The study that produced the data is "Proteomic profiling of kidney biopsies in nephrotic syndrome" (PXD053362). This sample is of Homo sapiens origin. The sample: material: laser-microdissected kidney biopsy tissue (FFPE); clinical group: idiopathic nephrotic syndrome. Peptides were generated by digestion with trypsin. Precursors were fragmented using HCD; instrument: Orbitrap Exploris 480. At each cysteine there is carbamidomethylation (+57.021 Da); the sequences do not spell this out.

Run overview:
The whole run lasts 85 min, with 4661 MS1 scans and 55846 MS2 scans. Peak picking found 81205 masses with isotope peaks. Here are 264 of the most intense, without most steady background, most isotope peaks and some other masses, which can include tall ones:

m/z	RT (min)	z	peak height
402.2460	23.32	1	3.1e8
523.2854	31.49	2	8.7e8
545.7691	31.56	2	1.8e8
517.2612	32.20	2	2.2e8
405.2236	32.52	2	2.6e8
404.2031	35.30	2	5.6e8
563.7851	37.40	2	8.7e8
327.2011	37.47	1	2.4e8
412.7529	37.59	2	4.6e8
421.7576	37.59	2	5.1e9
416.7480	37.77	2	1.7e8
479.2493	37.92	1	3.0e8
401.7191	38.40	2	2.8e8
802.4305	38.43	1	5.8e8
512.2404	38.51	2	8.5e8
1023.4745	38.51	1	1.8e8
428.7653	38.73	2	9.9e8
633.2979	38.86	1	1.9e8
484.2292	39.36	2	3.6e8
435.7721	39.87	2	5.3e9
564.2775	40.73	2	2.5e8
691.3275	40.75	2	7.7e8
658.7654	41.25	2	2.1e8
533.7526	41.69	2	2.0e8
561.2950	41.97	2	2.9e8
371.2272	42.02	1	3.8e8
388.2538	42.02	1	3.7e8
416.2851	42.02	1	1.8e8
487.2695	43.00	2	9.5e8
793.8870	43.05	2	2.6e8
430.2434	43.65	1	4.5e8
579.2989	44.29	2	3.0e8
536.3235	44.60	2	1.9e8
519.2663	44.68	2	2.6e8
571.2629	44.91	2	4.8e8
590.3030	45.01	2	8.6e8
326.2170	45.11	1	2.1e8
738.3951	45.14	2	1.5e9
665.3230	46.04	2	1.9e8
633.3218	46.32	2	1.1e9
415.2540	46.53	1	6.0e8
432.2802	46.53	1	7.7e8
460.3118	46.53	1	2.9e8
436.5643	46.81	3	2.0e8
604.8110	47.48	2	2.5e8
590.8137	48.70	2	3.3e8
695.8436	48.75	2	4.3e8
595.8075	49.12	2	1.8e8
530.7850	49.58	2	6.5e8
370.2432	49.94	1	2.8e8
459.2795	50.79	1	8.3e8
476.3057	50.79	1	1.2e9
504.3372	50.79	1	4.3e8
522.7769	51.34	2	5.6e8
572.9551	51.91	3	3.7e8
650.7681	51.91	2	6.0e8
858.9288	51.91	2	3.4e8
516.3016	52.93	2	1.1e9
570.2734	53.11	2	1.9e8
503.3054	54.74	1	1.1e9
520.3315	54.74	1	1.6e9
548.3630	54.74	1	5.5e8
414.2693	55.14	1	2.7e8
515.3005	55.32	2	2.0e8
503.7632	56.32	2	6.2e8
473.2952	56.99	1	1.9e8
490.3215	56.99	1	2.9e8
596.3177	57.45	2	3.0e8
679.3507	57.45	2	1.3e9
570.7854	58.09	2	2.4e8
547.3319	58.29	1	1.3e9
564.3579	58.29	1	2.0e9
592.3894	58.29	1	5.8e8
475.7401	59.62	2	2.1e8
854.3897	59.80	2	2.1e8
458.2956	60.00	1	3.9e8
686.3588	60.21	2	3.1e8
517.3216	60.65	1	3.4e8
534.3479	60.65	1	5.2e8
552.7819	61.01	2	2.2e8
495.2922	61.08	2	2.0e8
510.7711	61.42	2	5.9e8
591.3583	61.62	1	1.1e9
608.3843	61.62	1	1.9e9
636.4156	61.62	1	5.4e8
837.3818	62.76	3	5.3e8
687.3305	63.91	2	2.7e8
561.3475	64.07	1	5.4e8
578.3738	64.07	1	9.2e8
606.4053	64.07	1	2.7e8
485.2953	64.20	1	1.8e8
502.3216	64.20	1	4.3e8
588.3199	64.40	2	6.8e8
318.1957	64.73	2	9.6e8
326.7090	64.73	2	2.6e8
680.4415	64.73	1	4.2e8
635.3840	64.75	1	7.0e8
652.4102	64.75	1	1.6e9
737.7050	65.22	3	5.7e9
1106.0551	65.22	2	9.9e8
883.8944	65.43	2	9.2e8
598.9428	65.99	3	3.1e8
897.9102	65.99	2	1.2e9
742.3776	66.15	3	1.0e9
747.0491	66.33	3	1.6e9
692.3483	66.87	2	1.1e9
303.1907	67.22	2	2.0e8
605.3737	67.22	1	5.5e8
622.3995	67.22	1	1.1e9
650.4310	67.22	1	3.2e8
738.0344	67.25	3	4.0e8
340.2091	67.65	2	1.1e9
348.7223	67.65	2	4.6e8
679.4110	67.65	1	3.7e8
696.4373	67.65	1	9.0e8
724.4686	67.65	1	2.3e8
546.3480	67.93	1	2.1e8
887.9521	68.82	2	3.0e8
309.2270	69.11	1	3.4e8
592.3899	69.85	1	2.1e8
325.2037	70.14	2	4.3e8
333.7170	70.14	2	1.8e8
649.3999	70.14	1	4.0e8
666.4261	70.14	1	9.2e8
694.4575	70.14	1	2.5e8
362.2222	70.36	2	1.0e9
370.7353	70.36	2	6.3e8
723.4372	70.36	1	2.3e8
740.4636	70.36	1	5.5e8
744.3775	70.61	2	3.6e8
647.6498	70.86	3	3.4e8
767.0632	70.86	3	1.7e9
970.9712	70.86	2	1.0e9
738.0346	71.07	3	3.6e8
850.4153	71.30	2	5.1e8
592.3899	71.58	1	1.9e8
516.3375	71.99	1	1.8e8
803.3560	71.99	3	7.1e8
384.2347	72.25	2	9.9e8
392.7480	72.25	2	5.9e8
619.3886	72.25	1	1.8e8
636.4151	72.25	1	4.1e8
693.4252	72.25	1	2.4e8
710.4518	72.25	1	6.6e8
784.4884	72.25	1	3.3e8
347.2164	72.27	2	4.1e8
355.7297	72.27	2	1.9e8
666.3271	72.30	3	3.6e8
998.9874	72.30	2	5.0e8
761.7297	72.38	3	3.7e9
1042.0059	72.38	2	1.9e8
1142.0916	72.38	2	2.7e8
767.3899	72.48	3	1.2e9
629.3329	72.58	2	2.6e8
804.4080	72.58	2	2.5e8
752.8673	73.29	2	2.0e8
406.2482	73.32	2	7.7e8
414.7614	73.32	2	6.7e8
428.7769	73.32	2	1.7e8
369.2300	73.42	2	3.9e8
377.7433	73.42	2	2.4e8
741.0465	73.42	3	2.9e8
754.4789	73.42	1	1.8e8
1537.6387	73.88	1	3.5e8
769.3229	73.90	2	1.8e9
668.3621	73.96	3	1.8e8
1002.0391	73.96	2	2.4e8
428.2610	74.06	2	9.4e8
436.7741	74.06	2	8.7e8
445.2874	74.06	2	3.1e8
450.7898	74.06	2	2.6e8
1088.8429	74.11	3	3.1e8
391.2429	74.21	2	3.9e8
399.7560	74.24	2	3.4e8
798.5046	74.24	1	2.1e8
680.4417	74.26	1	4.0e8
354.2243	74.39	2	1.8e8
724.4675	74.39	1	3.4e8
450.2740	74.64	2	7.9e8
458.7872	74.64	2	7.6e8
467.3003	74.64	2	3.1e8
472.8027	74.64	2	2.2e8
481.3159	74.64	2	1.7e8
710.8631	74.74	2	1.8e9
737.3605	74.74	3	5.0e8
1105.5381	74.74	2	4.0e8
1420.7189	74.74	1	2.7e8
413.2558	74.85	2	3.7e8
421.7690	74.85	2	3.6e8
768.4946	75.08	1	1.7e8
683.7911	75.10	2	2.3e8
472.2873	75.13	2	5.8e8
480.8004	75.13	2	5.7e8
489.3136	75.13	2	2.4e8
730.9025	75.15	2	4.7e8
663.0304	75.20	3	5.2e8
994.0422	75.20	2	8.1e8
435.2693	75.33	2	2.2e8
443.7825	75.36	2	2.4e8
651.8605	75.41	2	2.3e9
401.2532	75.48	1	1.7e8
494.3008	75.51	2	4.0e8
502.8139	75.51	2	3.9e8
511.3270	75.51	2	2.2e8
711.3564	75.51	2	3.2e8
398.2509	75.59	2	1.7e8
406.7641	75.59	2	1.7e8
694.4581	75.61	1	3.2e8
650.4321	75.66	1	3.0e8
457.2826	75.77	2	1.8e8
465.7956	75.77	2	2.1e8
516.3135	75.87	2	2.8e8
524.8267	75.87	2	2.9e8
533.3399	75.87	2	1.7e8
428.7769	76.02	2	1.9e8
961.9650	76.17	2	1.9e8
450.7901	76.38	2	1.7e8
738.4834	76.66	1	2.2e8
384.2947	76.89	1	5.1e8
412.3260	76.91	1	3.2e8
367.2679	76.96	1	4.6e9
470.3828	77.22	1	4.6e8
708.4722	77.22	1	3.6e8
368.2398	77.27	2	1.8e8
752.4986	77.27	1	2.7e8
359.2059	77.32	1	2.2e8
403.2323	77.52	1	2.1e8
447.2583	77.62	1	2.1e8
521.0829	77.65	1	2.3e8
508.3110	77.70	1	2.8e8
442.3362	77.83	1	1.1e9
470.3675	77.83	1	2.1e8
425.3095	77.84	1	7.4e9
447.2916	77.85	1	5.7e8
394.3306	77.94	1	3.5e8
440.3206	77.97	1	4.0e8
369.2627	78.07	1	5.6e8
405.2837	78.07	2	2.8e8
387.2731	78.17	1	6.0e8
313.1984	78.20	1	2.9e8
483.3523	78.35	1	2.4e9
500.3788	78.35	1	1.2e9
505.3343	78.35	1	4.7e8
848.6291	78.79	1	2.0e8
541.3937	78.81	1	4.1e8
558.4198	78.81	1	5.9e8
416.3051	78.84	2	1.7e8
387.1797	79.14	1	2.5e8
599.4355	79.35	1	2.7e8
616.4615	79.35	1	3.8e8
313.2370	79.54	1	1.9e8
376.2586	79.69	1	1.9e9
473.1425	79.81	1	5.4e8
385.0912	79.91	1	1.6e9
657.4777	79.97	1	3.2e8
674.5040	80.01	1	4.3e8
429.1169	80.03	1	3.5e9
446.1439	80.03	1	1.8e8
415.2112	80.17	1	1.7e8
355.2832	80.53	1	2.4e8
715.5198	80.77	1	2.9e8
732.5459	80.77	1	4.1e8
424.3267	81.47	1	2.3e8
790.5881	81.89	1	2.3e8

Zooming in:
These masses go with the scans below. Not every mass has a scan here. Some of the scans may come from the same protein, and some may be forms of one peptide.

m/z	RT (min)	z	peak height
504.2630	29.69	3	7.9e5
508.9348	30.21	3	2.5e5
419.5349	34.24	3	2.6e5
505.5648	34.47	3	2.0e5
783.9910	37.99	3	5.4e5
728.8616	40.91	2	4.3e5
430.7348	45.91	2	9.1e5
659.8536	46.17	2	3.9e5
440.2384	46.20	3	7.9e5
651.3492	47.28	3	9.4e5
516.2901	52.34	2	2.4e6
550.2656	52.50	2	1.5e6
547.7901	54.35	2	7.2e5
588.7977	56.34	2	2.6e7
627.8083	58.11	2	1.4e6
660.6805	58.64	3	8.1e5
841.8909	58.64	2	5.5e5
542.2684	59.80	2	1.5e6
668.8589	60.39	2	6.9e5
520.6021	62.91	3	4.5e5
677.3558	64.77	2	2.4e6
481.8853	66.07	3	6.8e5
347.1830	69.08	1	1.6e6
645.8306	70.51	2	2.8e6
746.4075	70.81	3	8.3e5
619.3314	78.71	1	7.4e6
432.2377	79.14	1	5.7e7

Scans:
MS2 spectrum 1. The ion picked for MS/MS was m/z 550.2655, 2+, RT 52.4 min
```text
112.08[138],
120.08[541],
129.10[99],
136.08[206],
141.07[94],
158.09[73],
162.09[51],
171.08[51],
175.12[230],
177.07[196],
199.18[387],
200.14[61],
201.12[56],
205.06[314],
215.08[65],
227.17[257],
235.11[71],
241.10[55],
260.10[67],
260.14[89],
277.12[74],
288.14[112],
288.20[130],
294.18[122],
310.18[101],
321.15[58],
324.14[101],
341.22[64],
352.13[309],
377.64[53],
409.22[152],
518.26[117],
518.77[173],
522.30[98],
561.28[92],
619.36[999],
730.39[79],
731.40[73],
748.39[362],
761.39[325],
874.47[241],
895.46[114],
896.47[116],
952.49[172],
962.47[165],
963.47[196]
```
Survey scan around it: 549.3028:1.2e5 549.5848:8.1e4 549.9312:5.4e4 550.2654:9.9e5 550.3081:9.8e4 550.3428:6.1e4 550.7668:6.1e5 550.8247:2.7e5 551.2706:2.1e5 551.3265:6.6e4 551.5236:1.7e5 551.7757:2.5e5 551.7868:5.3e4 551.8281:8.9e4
Possible peptides:
  M(+15.99)GFEPLAYR, 0.99
From: 4-hydroxyphenylpyruvate dioxygenase (HPD, P32754)
Fragment annotation: 120.08 F immonium; 136.08 Y immonium; 141.07 b(2)-CH4SO; 158.09 y(1)-NH3; 175.12 y(1); 177.07 a(2); 205.06 b(2); 235.11 int. AY; 277.12 int. FE; 288.14 b(3)-CH4SO; 310.18 y(5)²⁺; 321.15 y(2)-NH3; 324.14 a(3); 352.13 b(3); 409.22 y(3); 518.26 p-CH4SO²⁺; 522.30 y(4); 619.36 y(5); 730.39 y(6)-H2O; 748.39 y(6); 895.46 y(7); 896.47 y(7) isotope; 952.49 y(8)

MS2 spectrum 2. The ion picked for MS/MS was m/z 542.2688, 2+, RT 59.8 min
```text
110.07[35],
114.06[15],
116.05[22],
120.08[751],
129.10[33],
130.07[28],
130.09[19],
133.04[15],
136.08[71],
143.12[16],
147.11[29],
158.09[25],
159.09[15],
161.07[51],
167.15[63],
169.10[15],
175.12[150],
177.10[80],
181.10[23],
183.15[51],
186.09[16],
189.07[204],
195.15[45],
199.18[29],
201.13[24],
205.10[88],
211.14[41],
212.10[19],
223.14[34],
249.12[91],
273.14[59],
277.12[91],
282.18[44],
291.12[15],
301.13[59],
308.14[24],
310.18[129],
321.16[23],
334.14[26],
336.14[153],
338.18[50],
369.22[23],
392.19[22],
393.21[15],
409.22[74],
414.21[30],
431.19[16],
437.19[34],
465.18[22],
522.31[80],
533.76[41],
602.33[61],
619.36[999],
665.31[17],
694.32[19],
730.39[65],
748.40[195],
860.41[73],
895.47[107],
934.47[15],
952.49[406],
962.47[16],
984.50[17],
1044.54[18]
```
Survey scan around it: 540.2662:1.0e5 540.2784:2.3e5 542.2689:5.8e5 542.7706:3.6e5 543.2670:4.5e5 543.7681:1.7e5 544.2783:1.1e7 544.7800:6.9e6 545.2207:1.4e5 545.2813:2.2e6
Relative to scan 1, this peptide measures about 15.99 Da lighter. Shared peaks include that scan's y(1), y(3), y(4), y(5), y(5)²⁺, y(6), y(7) and y(8). Shifted by that mass: scan 1's b(2) to 189.07, b(3) to 336.14.
Possible peptides:
  MGFEPLAYR, 0.99
From: 4-hydroxyphenylpyruvate dioxygenase (HPD, P32754)
Fragment annotation: 120.08 F immonium; 136.08 Y immonium; 158.09 y(1)-NH3; 161.07 a(2); 175.12 y(1); 177.10 int. GF-CO; 183.15 int. PL-CO; 189.07 b(2); 205.10 int. GF; 211.14 int. PL; 249.12 int. FE-CO; 277.12 int. FE; 282.18 int. PLA; 308.14 a(3); 310.18 y(5)²⁺; 321.16 y(2)-NH3; 334.14 int. GFE; 336.14 b(3); 338.18 y(2); 392.19 y(3)-NH3; 409.22 y(3); 431.19 int. GFEP; 437.19 a(4); 465.18 b(4); 522.31 y(4); 602.33 y(5)-NH3; 619.36 y(5); 730.39 y(6)-H2O; 748.40 y(6); 895.47 y(7); 934.47 y(8)-H2O; 952.49 y(8)

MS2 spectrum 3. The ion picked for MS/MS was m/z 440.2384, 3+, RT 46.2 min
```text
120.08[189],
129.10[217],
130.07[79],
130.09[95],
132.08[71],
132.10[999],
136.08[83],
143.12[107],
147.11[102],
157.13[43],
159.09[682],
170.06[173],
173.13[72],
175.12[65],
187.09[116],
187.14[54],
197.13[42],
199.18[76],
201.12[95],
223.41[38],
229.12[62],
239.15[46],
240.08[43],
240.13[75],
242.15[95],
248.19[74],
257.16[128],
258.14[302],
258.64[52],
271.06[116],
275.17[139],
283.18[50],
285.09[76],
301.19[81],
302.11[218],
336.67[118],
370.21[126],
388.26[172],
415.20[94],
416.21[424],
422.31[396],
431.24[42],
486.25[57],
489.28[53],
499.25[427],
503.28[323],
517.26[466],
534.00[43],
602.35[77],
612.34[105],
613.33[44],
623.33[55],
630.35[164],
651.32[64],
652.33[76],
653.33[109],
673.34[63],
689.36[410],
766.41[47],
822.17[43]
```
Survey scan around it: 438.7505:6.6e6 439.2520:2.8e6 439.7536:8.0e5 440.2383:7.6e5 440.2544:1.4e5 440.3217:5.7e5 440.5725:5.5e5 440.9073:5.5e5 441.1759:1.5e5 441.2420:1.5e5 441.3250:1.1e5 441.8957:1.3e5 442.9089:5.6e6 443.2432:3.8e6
Possible peptides:
  K(+14.02)SADTLWDIQK, 0.85
From: L-lactate dehydrogenase B chain (LDHB, P07195)
Fragment annotation: 129.10 y(1)-H2O; 130.09 y(1)-NH3; 147.11 y(1); 159.09 W immonium; 201.12 int. DI-CO; 229.12 int. DI; 242.15 int. IQ; 257.16 y(2)-H2O; 258.14 y(2)-NH3; 275.17 y(2); 283.18 b(3)-H2O; 301.19 b(3); 302.11 int. WD; 336.67 y(5)-NH3²⁺; 388.26 y(3); 415.20 int. LWD; 416.21 b(4); 486.25 y(4)-NH3; 499.25 b(5)-H2O; 503.28 y(4); 517.26 b(5); 602.35 a(6); 612.34 b(6)-H2O; 630.35 b(6); 689.36 y(5)

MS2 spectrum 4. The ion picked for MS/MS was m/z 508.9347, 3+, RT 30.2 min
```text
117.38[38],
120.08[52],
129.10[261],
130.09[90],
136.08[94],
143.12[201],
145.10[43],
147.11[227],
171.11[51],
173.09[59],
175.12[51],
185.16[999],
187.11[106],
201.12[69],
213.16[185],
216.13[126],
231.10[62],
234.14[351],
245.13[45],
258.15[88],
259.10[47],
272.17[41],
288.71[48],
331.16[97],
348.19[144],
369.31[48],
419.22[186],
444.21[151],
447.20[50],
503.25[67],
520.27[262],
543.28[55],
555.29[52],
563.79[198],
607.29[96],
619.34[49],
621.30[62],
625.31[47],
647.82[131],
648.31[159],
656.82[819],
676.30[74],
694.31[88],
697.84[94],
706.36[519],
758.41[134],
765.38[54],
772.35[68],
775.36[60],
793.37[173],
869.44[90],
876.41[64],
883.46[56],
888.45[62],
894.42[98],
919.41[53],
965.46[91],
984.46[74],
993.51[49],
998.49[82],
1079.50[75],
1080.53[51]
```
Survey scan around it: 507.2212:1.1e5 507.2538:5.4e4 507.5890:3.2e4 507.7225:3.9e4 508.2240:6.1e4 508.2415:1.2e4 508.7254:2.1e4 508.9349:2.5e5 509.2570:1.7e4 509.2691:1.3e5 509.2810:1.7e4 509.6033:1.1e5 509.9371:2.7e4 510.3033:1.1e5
Possible peptides: unknown

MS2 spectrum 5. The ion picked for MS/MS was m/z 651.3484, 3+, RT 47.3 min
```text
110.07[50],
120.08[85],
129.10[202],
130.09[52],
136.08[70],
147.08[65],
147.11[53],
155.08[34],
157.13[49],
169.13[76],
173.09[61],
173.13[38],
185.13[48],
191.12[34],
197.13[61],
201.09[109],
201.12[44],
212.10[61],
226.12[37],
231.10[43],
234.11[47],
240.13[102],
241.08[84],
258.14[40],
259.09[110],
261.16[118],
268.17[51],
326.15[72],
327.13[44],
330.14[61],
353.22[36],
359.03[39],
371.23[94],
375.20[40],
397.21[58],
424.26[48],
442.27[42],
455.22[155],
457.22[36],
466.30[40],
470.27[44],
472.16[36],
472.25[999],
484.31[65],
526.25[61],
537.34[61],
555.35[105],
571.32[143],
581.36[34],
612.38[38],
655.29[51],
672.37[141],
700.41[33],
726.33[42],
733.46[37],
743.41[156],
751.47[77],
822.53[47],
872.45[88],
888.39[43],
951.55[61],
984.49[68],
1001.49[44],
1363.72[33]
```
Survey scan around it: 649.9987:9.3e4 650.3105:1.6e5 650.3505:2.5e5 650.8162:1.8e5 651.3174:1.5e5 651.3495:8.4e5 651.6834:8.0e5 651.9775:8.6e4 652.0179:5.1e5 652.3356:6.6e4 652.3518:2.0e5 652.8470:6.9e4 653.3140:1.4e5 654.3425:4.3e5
Possible peptides:
  EKLIAPVAEEEATVPNNK, 0.99
From: L-lactate dehydrogenase B chain (LDHB, P07195)
Fragment annotation: 129.10 y(1)-H2O; 130.09 y(1)-NH3; 147.11 y(1); 155.08 int. AT-H2O; 157.13 int. IA-CO; 169.13 int. PV-CO; 173.09 int. AT; 173.13 int. TV-CO; 185.13 int. IA; 197.13 int. PV; 201.09 int. AE; 201.12 int. TV; 212.10 int. PN; 231.10 int. EE-CO; 240.13 b(2)-H2O; 241.08 int. EE-H2O; 258.14 b(2); 259.09 int. EE; 261.16 y(2); 268.17 int. APV; 326.15 int. PNN; 353.22 b(3)-H2O; 371.23 b(3); 375.20 y(3); 397.21 int. PVAE; 455.22 y(4)-NH3; 466.30 b(4)-H2O; 472.25 y(4); 484.31 b(4); 526.25 int. PVAEE; 537.34 b(5)-H2O; 555.35 b(5); 571.32 y(5); 655.29 int. PVAEEE; 672.37 y(6); 733.46 b(7)-H2O; 743.41 y(7); 751.47 b(7); 872.45 y(8); 951.55 b(9); 1001.49 y(9); 1363.72 b(13)-H2O

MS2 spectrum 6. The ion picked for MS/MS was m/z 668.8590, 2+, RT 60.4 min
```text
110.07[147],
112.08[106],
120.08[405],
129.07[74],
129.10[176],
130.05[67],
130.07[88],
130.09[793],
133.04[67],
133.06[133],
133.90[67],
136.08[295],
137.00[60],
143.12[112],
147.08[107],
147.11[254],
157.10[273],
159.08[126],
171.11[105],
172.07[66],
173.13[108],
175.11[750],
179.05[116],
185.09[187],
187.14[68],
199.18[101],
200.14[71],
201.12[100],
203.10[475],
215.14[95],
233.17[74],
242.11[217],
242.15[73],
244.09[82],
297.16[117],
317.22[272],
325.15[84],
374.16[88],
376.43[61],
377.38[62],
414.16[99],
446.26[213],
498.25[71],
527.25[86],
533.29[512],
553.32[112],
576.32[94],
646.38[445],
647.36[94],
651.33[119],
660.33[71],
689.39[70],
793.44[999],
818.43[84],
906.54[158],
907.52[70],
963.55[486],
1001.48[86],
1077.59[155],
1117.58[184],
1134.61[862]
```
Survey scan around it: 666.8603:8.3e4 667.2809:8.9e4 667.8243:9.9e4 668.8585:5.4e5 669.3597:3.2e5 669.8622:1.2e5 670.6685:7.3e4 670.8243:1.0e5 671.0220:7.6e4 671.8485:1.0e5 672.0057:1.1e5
Possible peptides:
  TTGNGLFLSEGLK, 0.99
From: Alpha-1-antitrypsin (SERPINA1, P01009)
Fragment annotation: 120.08 F immonium; 129.10 y(1)-H2O; 130.09 y(1)-NH3; 143.12 int. GL-CO; 147.11 y(1); 159.08 int. TG; 171.11 int. GL; 172.07 int. GN; 173.13 int. LS-CO; 175.11 a(2); 185.09 b(2)-H2O; 201.12 int. LS; 203.10 b(2); 242.11 b(3)-H2O; 317.22 y(3); 374.16 b(4); 414.16 b(5)-NH3; 446.26 y(4); 527.25 b(6)-NH3; 533.29 y(5); 646.38 y(6); 793.44 y(7); 906.54 y(8); 963.55 y(9); 1077.59 y(10); 1117.58 y(11)-NH3; 1134.61 y(11)

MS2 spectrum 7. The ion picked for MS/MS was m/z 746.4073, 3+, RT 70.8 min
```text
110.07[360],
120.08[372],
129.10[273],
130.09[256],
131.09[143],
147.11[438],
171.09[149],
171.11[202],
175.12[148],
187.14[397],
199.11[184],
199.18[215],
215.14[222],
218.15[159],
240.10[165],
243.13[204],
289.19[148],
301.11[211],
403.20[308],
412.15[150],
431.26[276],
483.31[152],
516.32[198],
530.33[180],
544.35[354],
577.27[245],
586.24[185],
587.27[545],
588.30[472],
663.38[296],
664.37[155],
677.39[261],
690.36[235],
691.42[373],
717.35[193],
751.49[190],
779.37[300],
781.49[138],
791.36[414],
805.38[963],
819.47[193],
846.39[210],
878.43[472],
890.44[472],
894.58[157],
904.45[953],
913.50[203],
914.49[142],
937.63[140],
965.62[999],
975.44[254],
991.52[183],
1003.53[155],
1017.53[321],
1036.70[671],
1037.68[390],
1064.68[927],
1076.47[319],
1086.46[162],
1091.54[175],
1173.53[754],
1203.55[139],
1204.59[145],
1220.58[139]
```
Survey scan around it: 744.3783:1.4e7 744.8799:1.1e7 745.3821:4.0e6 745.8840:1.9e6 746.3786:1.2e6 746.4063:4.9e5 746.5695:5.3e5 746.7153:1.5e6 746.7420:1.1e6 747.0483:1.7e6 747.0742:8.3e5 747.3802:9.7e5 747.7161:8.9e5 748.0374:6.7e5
Possible peptides:
  TLSLRPLLAVPTEEEPDSAAK, 0.99
From: Hydroxyproline dehydrogenase (PRODH2, Q9UF12)
Fragment annotation: 129.10 y(1)-H2O; 130.09 y(1)-NH3; 147.11 y(1); 187.14 a(2); 215.14 b(2); 218.15 y(2); 289.19 y(3); 483.31 b(9)²⁺; 586.24 int. PTEEE; 587.27 y(11)²⁺; 588.30 y(6); 717.35 y(7); 781.49 b(7); 846.39 y(8); 894.58 b(8); 965.62 b(9); 975.44 y(9); 1003.53 y(19)-NH3²⁺; 1064.68 b(10); 1076.47 y(10); 1173.53 y(11)

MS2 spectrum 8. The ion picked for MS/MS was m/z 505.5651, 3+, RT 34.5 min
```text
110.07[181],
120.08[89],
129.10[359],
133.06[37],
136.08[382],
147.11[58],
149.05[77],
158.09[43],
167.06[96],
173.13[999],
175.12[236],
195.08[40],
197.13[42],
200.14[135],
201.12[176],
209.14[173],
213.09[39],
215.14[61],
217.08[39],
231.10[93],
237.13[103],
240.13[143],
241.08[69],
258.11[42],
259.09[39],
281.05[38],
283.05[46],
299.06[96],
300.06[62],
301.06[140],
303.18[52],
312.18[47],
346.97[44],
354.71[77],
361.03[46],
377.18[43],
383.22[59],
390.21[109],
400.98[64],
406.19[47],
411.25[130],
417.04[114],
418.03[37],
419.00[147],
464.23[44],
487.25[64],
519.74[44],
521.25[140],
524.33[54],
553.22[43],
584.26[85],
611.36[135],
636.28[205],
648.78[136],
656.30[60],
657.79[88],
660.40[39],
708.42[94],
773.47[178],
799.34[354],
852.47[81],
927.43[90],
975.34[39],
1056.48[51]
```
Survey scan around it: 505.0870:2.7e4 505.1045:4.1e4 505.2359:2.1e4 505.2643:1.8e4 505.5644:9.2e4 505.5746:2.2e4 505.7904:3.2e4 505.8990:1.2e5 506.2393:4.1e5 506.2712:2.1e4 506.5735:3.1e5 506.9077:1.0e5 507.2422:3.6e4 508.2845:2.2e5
Possible peptides:
  SLEEEKYDMSGAR, 0.99
From: Caspase-14 (CASP14, P31944), a common contaminant
Fragment annotation: 136.08 Y immonium; 158.09 y(1)-NH3; 173.13 a(2); 175.12 y(1); 201.12 b(2); 231.10 int. EE-CO; 241.08 int. EE-H2O; 259.09 int. EE; 303.18 y(3); 390.21 y(4); 464.23 y(8)²⁺; 519.74 y(9)-H2O²⁺; 521.25 y(5); 584.26 y(10)-H2O²⁺; 636.28 y(6); 648.78 y(11)-H2O²⁺; 657.79 y(11)²⁺; 799.34 y(7); 927.43 y(8); 1056.48 y(9)
Likely also present: QEYDESGPSIVHR, 3+, precursor 506.24. Ions: 258.11 b(2); 411.25 y(3); 524.33 y(4); 611.36 y(5); 708.42 y(6); 852.47 y(8)

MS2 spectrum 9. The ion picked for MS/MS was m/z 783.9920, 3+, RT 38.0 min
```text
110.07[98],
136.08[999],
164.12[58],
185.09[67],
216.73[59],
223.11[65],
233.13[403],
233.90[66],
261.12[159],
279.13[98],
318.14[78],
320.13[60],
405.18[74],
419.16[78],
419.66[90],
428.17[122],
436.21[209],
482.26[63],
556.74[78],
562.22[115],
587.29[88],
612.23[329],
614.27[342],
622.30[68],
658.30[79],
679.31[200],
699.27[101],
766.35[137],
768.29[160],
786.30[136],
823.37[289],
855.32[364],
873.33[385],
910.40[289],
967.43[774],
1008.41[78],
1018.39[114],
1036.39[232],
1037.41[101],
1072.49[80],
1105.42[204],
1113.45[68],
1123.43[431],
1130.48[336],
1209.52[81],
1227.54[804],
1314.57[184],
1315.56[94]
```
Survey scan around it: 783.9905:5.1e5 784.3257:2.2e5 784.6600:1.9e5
Possible peptides:
  HGSGSGQ(+0.98)SSSYSPYGSGSGWSSSR, 0.90
From: Hornerin (HRNR, Q86YZ3), a common contaminant
Fragment annotation: 110.07 H immonium; 136.08 Y immonium; 185.09 int. SP; 233.13 int. PY-CO; 261.12 int. PY; 318.14 int. PYG; 405.18 int. SPYG; 428.17 b(10)-H2O²⁺; 436.21 y(4); 556.74 y(11)-H2O²⁺; 562.22 b(12)²⁺; 612.23 b(7); 614.27 y(12)²⁺; 622.30 y(5); 679.31 y(6); 699.27 b(8); 766.35 y(7); 768.29 b(9)-H2O; 786.30 b(9); 823.37 y(8); 855.32 b(10)-H2O; 873.33 b(10); 910.40 y(9); 967.43 y(10); 1008.41 a(11); 1018.39 b(11)-H2O; 1036.39 b(11); 1105.42 b(12)-H2O; 1113.45 y(11)-NH3; 1123.43 b(12); 1130.48 y(11); 1209.52 y(12)-H2O; 1227.54 y(12); 1314.57 y(13)

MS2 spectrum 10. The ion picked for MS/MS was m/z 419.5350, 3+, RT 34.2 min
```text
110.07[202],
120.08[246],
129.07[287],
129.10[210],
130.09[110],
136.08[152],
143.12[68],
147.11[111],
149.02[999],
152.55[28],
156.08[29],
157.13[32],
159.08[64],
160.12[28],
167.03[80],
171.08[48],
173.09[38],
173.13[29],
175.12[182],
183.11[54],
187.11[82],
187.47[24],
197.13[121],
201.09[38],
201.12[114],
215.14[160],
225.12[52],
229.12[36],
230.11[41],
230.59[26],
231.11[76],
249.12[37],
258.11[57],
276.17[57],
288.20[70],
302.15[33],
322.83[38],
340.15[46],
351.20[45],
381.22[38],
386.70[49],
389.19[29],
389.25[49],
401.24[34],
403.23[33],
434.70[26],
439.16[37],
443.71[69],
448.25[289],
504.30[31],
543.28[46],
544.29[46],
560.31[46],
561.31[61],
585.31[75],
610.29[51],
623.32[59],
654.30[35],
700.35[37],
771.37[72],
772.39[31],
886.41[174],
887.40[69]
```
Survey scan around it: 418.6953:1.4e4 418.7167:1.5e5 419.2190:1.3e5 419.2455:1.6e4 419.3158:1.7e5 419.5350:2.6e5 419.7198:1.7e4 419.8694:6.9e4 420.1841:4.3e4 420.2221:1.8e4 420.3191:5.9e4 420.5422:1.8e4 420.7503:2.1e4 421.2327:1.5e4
Possible peptides:
  GAELDADHPGFK, 0.99
From: Phenylalanine-4-hydroxylase (PAH, P00439)
Fragment annotation: 110.07 H immonium; 120.08 F immonium; 129.07 b(2); 129.10 y(1)-H2O; 130.09 y(1)-NH3; 147.11 y(1); 230.11 a(3); 258.11 b(3); 276.17 y(2)-H2O; 302.15 int. PGF; 351.20 y(3); 434.70 y(8)-H2O²⁺; 439.16 int. DADH; 443.71 y(8)²⁺; 448.25 y(4); 585.31 y(5); 700.35 y(6); 771.37 y(7); 886.41 y(8)

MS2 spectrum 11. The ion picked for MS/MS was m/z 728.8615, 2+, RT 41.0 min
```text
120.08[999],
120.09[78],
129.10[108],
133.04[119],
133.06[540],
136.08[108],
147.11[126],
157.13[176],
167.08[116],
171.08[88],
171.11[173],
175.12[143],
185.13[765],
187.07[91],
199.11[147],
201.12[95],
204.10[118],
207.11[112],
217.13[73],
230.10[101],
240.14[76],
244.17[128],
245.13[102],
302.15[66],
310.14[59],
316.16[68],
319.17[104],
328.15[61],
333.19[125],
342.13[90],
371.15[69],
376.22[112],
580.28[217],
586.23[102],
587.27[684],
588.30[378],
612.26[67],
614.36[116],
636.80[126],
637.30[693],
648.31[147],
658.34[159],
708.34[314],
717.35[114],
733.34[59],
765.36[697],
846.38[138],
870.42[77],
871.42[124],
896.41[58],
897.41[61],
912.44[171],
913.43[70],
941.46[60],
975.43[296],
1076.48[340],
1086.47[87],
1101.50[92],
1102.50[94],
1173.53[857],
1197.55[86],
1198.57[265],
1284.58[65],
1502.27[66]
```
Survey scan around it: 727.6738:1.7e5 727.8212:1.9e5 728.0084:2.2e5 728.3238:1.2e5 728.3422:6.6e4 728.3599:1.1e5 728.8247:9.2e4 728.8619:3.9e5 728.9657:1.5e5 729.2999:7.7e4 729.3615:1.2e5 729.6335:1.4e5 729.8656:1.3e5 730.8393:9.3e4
Relative to scan 7, this peptide measures about 780.49 Da lighter. The peaks in common include that scan's y(1), y(6), y(7), y(8), y(9), y(10), y(11) and y(11)²⁺. Moved by the same mass: scan 7's b(9) to 185.13 (b(2) here).
Possible peptides:
  LAVPTEEEPDSAAK, 0.99
From: Hydroxyproline dehydrogenase (PRODH2, Q9UF12)
Fragment annotation: 129.10 y(1)-H2O; 147.11 y(1); 157.13 a(2); 185.13 b(2); 201.12 y(2)-NH3; 310.14 int. PTE-H2O; 328.15 int. PTE; 342.13 int. EPD; 376.22 y(4); 586.23 int. PTEEE; 587.27 y(11)²⁺; 588.30 y(6); 636.80 y(12)²⁺; 717.35 y(7); 846.38 y(8); 975.43 y(9); 1076.48 y(10); 1173.53 y(11)

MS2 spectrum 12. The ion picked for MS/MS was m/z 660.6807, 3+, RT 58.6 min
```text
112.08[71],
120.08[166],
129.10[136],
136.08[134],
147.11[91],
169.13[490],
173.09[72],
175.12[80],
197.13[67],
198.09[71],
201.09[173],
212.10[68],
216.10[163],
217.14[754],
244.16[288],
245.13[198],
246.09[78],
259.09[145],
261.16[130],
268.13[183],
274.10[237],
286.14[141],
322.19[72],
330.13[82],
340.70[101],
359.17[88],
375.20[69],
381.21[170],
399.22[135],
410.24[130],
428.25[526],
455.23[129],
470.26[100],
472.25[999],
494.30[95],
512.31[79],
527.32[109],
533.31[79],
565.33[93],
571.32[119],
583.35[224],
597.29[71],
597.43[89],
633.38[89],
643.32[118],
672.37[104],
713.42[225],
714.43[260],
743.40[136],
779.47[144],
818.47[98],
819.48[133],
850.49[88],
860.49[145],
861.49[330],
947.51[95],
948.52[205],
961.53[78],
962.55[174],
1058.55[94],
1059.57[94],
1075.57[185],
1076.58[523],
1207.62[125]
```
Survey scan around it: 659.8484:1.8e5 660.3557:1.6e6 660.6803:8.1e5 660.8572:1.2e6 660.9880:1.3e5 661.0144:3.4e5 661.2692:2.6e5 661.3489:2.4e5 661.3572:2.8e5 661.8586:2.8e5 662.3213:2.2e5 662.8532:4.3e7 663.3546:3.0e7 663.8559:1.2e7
Possible peptides:
  EK(+27.99)LIAPVAEEEATVPNNK, 0.45
  (+27.99)-EKLIAPVAEEEATVPNNK, 0.45
From: L-lactate dehydrogenase B chain (LDHB, P07195)
Fragment annotation (first sequence): 129.10 y(1)-H2O; 147.11 y(1); 261.16 y(2); 268.13 b(2)-H2O; 286.14 b(2); 330.13 int. AEE; 340.70 b(6)²⁺; 375.20 y(3); 381.21 b(3)-H2O; 399.22 b(3); 455.23 y(4)-NH3; 472.25 y(4); 494.30 b(4)-H2O; 512.31 b(4); 565.33 b(5)-H2O; 571.32 y(5); 583.35 b(5); 672.37 y(6); 743.40 y(7); 779.47 b(7); 850.49 b(8); 961.53 b(9)-H2O

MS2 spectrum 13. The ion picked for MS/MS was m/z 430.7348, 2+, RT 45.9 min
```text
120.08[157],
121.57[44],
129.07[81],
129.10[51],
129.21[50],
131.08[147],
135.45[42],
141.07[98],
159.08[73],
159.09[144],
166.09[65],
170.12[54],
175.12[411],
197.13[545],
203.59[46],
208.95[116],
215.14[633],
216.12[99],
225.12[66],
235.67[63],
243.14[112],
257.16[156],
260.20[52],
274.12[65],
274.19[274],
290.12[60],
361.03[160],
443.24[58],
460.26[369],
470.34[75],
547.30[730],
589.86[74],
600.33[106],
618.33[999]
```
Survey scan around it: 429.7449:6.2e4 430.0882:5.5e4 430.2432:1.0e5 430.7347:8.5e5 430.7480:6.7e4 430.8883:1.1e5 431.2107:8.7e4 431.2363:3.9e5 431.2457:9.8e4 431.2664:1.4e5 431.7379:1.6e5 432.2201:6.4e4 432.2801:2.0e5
Possible peptides:
  ELASWVR, 0.98
From: Hydroxyproline dehydrogenase (PRODH2, Q9UF12)
Fragment annotation: 131.08 int. AS-CO; 141.07 int. AS-H2O; 159.08 int. AS; 159.09 W immonium; 175.12 y(1); 215.14 a(2); 225.12 b(2)-H2O; 243.14 b(2); 257.16 y(2)-NH3; 274.12 int. SW; 274.19 y(2); 443.24 y(3)-NH3; 460.26 y(3); 547.30 y(4); 600.33 y(5)-H2O; 618.33 y(5)

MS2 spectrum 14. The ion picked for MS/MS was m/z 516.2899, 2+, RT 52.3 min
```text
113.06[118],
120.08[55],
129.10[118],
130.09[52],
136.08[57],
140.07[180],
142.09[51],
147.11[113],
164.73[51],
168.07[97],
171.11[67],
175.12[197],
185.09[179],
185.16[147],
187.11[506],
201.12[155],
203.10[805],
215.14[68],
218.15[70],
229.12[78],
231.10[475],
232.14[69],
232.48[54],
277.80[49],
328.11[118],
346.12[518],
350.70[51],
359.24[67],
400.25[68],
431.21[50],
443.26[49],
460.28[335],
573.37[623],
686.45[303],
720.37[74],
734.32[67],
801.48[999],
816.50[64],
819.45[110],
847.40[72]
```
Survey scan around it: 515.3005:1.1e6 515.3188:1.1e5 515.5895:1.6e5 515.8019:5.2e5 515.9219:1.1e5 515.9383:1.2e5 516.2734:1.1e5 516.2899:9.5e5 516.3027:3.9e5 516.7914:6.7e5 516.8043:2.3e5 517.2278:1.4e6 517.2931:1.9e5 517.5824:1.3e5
Possible peptides:
  TEDIITAIR, 0.99
From: 4-hydroxyphenylpyruvate dioxygenase (HPD, P32754)
Fragment annotation: 175.12 y(1); 201.12 int. DI-CO; 203.10 a(2); 215.14 int. IT; 229.12 int. DI; 231.10 b(2); 328.11 b(3)-H2O; 346.12 b(3); 359.24 y(3); 443.26 y(4)-NH3; 460.28 y(4); 573.37 y(5); 686.45 y(6); 801.48 y(7)

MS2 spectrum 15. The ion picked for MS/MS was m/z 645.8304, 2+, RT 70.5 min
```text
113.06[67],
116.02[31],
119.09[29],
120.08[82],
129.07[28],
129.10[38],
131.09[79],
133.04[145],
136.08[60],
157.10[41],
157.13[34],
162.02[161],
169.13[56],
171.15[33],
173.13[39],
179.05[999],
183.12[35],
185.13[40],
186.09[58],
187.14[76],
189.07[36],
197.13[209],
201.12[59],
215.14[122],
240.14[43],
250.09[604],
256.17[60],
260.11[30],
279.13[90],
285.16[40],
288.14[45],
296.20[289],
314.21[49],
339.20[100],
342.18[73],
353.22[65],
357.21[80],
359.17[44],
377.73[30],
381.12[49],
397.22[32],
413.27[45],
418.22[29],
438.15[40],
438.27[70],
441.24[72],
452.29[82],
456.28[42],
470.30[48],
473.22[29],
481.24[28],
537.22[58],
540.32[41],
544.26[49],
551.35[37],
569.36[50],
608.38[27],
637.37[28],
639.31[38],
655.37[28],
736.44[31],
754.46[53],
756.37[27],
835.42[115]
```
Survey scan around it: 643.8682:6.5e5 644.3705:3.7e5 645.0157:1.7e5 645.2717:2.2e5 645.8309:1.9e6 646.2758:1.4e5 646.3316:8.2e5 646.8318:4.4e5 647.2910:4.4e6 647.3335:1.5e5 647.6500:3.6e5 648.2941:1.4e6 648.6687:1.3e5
Possible peptides:
  ITVVGVGQVGMAC, 0.99
From: L-lactate dehydrogenase B chain (LDHB, P07195)
Fragment annotation: 129.10 int. VG-CO; 133.04 C(cam) immonium; 157.10 int. VG; 173.13 int. TV-CO; 179.05 y(1); 186.09 int. GQ; 187.14 a(2); 189.07 int. GM; 197.13 b(2)-H2O; 201.12 int. TV; 215.14 b(2); 250.09 y(2); 256.17 int. VVG; 260.11 int. GMA; 285.16 int. VGQ; 288.14 int. VGM; 296.20 b(3)-H2O; 314.21 b(3); 342.18 int. GVGQ; 357.21 int. TVVG; 359.17 int. VGMA; 381.12 y(3); 438.15 y(4); 452.29 b(5)-H2O; 470.30 b(5); 537.22 y(5); 551.35 b(6)-H2O; 569.36 b(6); 608.38 b(7)-H2O; 736.44 b(8)-H2O

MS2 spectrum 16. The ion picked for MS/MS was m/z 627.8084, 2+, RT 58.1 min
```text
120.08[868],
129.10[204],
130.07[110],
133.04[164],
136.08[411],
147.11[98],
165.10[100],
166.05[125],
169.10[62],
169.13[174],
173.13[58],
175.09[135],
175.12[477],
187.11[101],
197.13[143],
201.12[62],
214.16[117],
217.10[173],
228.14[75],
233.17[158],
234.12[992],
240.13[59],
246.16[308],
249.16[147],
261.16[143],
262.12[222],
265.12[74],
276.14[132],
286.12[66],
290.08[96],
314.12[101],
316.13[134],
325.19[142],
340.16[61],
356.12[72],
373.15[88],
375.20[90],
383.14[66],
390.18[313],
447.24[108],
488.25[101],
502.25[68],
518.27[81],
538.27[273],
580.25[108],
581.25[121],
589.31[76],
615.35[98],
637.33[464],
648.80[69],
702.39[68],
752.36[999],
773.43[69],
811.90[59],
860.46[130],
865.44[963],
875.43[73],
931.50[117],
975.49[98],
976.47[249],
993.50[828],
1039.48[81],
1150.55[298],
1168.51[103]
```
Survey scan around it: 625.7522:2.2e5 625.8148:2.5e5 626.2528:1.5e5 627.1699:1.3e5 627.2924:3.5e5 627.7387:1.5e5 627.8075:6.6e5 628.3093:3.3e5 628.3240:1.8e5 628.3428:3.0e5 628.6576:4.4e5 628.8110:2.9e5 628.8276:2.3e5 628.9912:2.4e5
Possible peptides:
  NFQIDVYEAR, 0.99
From: Kynurenine 3-monooxygenase (KMO, O15229)
Fragment annotation: 120.08 F immonium; 136.08 Y immonium; 175.12 y(1); 234.12 a(2); 246.16 y(2); 262.12 b(2); 276.14 int. FQ; 373.15 b(3)-NH3; 375.20 y(3); 390.18 b(3); 488.25 y(8)-H2O²⁺; 538.27 y(4); 637.33 y(5); 752.36 y(6); 865.44 y(7); 975.49 y(8)-H2O; 976.47 y(8)-NH3; 993.50 y(8)

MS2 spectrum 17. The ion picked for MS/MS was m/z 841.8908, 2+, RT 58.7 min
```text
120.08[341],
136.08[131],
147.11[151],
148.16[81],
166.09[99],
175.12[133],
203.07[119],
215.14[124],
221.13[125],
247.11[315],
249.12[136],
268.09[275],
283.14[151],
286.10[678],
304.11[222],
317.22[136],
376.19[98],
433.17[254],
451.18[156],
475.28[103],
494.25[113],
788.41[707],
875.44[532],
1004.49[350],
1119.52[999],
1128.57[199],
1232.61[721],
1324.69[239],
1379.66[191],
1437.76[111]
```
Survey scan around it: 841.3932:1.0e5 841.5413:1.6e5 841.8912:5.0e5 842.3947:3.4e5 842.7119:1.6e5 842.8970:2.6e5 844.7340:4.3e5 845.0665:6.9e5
Possible peptides:
  DSTFLDESPSESAGLK, 0.99
From: Proton-coupled amino acid transporter 2 (SLC36A2, Q495M3)
Fragment annotation: 120.08 F immonium; 147.11 y(1); 203.07 b(2); 221.13 int. TF-CO; 249.12 int. TF; 286.10 b(3)-H2O; 304.11 b(3); 317.22 y(3); 376.19 int. FLD; 433.17 b(4)-H2O; 451.18 b(4); 475.28 y(5); 788.41 y(8); 875.44 y(9); 1004.49 y(10); 1119.52 y(11); 1232.61 y(12); 1379.66 y(13)

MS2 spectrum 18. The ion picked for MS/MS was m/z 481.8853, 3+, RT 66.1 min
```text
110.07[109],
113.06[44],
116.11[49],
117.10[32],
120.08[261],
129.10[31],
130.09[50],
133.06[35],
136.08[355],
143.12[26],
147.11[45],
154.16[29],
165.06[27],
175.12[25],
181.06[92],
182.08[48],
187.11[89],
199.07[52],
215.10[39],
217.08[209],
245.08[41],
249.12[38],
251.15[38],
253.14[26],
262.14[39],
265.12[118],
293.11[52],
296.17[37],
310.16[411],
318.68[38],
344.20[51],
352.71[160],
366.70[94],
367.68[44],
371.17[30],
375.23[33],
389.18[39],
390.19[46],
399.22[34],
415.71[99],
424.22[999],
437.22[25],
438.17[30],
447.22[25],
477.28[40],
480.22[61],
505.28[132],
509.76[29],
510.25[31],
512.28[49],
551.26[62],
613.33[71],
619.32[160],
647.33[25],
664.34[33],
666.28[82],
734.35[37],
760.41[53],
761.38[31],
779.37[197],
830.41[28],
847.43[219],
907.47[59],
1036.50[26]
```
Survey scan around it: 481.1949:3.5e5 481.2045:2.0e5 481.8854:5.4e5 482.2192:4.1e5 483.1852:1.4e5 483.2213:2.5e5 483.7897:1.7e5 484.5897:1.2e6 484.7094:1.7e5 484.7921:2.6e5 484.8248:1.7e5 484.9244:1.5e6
Possible peptides:
  DEYEFFTHLDK, 0.99
From: Phenylalanine-4-hydroxylase (PAH, P00439)
Fragment annotation: 110.07 H immonium; 120.08 F immonium; 129.10 y(1)-H2O; 130.09 y(1)-NH3; 136.08 Y immonium; 147.11 y(1); 217.08 a(2); 245.08 b(2); 262.14 y(2); 375.23 y(3); 509.76 y(8)-H2O²⁺; 510.25 y(8)-H2O²⁺ isotope; 512.28 y(4); 613.33 y(5); 760.41 y(6); 907.47 y(7); 1036.50 y(8)

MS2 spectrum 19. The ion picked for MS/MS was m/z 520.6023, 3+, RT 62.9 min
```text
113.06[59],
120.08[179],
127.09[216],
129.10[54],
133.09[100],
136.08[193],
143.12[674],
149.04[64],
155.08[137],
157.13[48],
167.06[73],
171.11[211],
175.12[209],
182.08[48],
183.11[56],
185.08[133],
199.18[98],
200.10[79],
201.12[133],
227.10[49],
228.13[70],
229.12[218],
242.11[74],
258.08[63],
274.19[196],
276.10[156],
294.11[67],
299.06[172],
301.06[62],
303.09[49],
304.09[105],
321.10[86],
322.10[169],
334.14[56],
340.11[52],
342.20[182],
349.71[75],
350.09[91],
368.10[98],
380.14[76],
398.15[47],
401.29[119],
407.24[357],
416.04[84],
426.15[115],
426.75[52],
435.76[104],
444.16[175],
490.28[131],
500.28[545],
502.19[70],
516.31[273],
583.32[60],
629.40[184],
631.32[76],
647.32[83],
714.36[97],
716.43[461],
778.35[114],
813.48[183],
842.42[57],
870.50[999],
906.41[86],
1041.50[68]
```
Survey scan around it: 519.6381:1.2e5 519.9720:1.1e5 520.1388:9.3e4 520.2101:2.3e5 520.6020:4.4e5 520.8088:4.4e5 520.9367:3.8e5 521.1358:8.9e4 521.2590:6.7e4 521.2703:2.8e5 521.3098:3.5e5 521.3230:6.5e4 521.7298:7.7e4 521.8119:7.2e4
Possible peptides:
  LDLIAQQM(+15.99)MPEVR, 0.65
  LDLIAQQMM(+15.99)PEVR, 0.30
From: V-type proton ATPase subunit E 1 (ATP6V1E1, P36543)
Fragment annotation (first sequence): 175.12 y(1); 201.12 a(2); 229.12 b(2); 274.19 y(2); 342.20 b(3); 500.28 y(4); 631.32 y(5); 714.36 y(6)-CH4SO; 842.42 y(7)-CH4SO; 906.41 y(7)

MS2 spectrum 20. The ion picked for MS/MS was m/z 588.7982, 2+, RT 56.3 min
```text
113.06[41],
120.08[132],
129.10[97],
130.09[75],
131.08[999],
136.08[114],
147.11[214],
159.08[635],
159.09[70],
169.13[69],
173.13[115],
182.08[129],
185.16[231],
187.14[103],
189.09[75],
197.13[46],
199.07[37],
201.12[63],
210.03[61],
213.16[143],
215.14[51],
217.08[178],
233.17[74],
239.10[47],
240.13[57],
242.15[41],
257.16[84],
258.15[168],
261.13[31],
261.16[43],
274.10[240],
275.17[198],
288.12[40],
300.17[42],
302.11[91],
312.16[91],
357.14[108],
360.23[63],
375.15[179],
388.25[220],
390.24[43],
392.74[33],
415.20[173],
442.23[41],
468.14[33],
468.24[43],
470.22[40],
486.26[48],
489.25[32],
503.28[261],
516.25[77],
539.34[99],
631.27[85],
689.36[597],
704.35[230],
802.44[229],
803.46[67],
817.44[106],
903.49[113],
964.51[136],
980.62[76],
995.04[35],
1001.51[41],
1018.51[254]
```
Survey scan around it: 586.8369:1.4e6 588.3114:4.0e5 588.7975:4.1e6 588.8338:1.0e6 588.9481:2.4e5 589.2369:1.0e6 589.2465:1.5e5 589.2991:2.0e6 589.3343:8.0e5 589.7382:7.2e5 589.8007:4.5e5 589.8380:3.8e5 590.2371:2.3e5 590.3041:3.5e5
Relative to scan 3, the neutral mass is about 142.11 Da lighter. Recurring here: that scan's y(1), y(2), y(3), y(4) and y(5). Shifted by that mass: scan 3's b(3) to 159.08 (b(2) here), b(4) to 274.10 (b(3) here), b(5) to 375.15 (b(4) here).
Possible peptides:
  SADTLWDIQK, 0.99
From: L-lactate dehydrogenase B chain (LDHB, P07195)
Fragment annotation: 129.10 y(1)-H2O; 130.09 y(1)-NH3; 131.08 a(2); 147.11 y(1); 159.08 b(2); 159.09 W immonium; 187.14 int. TL-CO; 189.09 int. DT-CO; 197.13 int. TL-H2O; 199.07 int. DT-H2O; 215.14 int. TL; 217.08 int. DT; 242.15 int. IQ; 257.16 y(2)-H2O; 258.15 y(2)-NH3; 274.10 b(3); 275.17 y(2); 288.12 int. ADT; 300.17 int. LW; 302.11 int. WD; 357.14 b(4)-H2O; 375.15 b(4); 388.25 y(3); 415.20 int. LWD; 470.22 b(5)-H2O; 486.26 y(4)-NH3; 503.28 y(4); 689.36 y(5); 802.44 y(6); 903.49 y(7); 1018.51 y(8)

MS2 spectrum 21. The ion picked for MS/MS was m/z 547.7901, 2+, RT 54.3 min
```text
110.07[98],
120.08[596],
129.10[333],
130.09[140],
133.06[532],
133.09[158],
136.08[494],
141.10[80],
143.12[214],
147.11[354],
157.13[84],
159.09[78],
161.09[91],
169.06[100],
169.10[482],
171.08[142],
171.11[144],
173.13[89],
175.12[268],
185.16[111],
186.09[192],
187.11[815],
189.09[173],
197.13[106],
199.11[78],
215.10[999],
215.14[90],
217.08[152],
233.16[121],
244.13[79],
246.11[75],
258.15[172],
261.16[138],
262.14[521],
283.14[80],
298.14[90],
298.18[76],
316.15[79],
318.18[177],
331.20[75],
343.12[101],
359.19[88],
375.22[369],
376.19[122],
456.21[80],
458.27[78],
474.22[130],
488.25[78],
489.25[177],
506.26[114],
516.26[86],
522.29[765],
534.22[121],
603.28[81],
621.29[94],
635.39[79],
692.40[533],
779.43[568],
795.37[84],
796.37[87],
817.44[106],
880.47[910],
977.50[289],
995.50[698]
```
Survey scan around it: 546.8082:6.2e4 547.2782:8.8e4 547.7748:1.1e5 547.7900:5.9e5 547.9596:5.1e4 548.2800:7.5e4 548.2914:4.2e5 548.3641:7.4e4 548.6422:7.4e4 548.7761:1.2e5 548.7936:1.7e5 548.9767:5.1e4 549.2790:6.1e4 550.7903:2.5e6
Possible peptides:
  VDTSGIFLDK, 0.99
From: Amino acid transporter heavy chain SLC3A1 (SLC3A1, Q07837)
Fragment annotation: 120.08 F immonium; 129.10 y(1)-H2O; 130.09 y(1)-NH3; 143.12 int. GI-CO; 147.11 y(1); 161.09 int. TS-CO; 171.08 int. TS-H2O; 171.11 int. GI; 187.11 a(2); 189.09 int. TS; 215.10 b(2); 217.08 int. DT; 233.16 int. IF-CO; 244.13 y(2)-H2O; 246.11 int. TSG; 258.15 int. SGI; 261.16 int. IF; 262.14 y(2); 298.14 b(3)-H2O; 316.15 b(3); 318.18 int. GIF; 359.19 int. TSGI; 375.22 y(3); 489.25 y(9)-H2O²⁺; 522.29 y(4); 692.40 y(6); 779.43 y(7); 880.47 y(8); 977.50 y(9)-H2O; 995.50 y(9)

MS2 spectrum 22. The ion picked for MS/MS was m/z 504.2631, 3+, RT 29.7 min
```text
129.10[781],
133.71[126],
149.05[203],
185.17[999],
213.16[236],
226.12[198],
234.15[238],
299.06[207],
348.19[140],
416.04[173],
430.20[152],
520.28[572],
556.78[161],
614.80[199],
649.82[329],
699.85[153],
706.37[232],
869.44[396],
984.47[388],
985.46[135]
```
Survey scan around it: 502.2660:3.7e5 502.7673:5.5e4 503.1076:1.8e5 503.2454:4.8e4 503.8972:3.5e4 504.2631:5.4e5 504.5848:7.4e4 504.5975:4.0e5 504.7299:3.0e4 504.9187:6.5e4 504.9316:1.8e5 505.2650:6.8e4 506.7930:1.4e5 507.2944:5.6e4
Possible peptides:
  IVADKDYSVTANSK, 0.99
From: L-lactate dehydrogenase B chain (LDHB, P07195)
Fragment annotation: 129.10 y(1)-H2O; 185.17 a(2); 213.16 b(2); 234.15 y(2); 348.19 y(3); 430.20 int. ADKD; 520.28 y(5); 556.78 y(10)²⁺; 649.82 y(12)²⁺; 706.37 y(7); 869.44 y(8); 984.47 y(9)

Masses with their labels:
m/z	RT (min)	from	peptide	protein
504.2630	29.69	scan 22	IVADKDYSVTANSK	LDHB
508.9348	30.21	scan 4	unlabelled	-
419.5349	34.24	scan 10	GAELDADHPGFK	PAH
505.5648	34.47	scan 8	SLEEEKYDMSGAR	CASP14, a contaminant
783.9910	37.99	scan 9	HGSGSGQ(+0.98)SSSYSPYGSGSGWSSSR	HRNR, a contaminant
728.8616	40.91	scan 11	LAVPTEEEPDSAAK	PRODH2
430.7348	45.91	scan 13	ELASWVR	PRODH2
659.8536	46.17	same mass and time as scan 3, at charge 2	K(+14.02)SADTLWDIQK	LDHB
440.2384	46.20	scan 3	K(+14.02)SADTLWDIQK	LDHB
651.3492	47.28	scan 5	EKLIAPVAEEEATVPNNK	LDHB
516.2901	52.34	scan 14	TEDIITAIR	HPD
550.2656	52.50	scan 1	M(+15.99)GFEPLAYR	HPD
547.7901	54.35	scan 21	VDTSGIFLDK	SLC3A1
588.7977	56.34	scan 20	SADTLWDIQK	LDHB
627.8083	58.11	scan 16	NFQIDVYEAR	KMO
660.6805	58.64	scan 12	EK(+27.99)LIAPVAEEEATVPNNK (site uncertain)	LDHB
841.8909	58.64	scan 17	DSTFLDESPSESAGLK	SLC36A2
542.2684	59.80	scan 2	MGFEPLAYR	HPD
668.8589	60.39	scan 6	TTGNGLFLSEGLK	SERPINA1
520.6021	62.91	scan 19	LDLIAQQM(+15.99)MPEVR (site uncertain)	ATP6V1E1
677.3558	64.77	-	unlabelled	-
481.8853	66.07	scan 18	DEYEFFTHLDK	PAH
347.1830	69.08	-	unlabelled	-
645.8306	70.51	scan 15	ITVVGVGQVGMAC	LDHB
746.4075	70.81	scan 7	TLSLRPLLAVPTEEEPDSAAK	PRODH2
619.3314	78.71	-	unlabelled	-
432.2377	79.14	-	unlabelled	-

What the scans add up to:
- Scans 1, 2 and 14: 2 peptides of 4-hydroxyphenylpyruvate dioxygenase (HPD, P32754). These scans cover residues 40-48 and 271-279 of its 393 residues.
- Scans 3, 5, 12, 15, 20 and 22: 5 peptides of L-lactate dehydrogenase B chain (LDHB, P07195). These scans cover residues 6-36, 78-91 and 319-329 of its 334 residues.
- Scans 7, 11 and 13: 3 peptides of Hydroxyproline dehydrogenase (PRODH2, Q9UF12). These scans cover residues 102-122 and 172-178 of its 460 residues.
- Scans 10 and 18: 2 peptides of Phenylalanine-4-hydroxylase (PAH, P00439). These scans cover residues 75-85 and 139-150 of its 452 residues.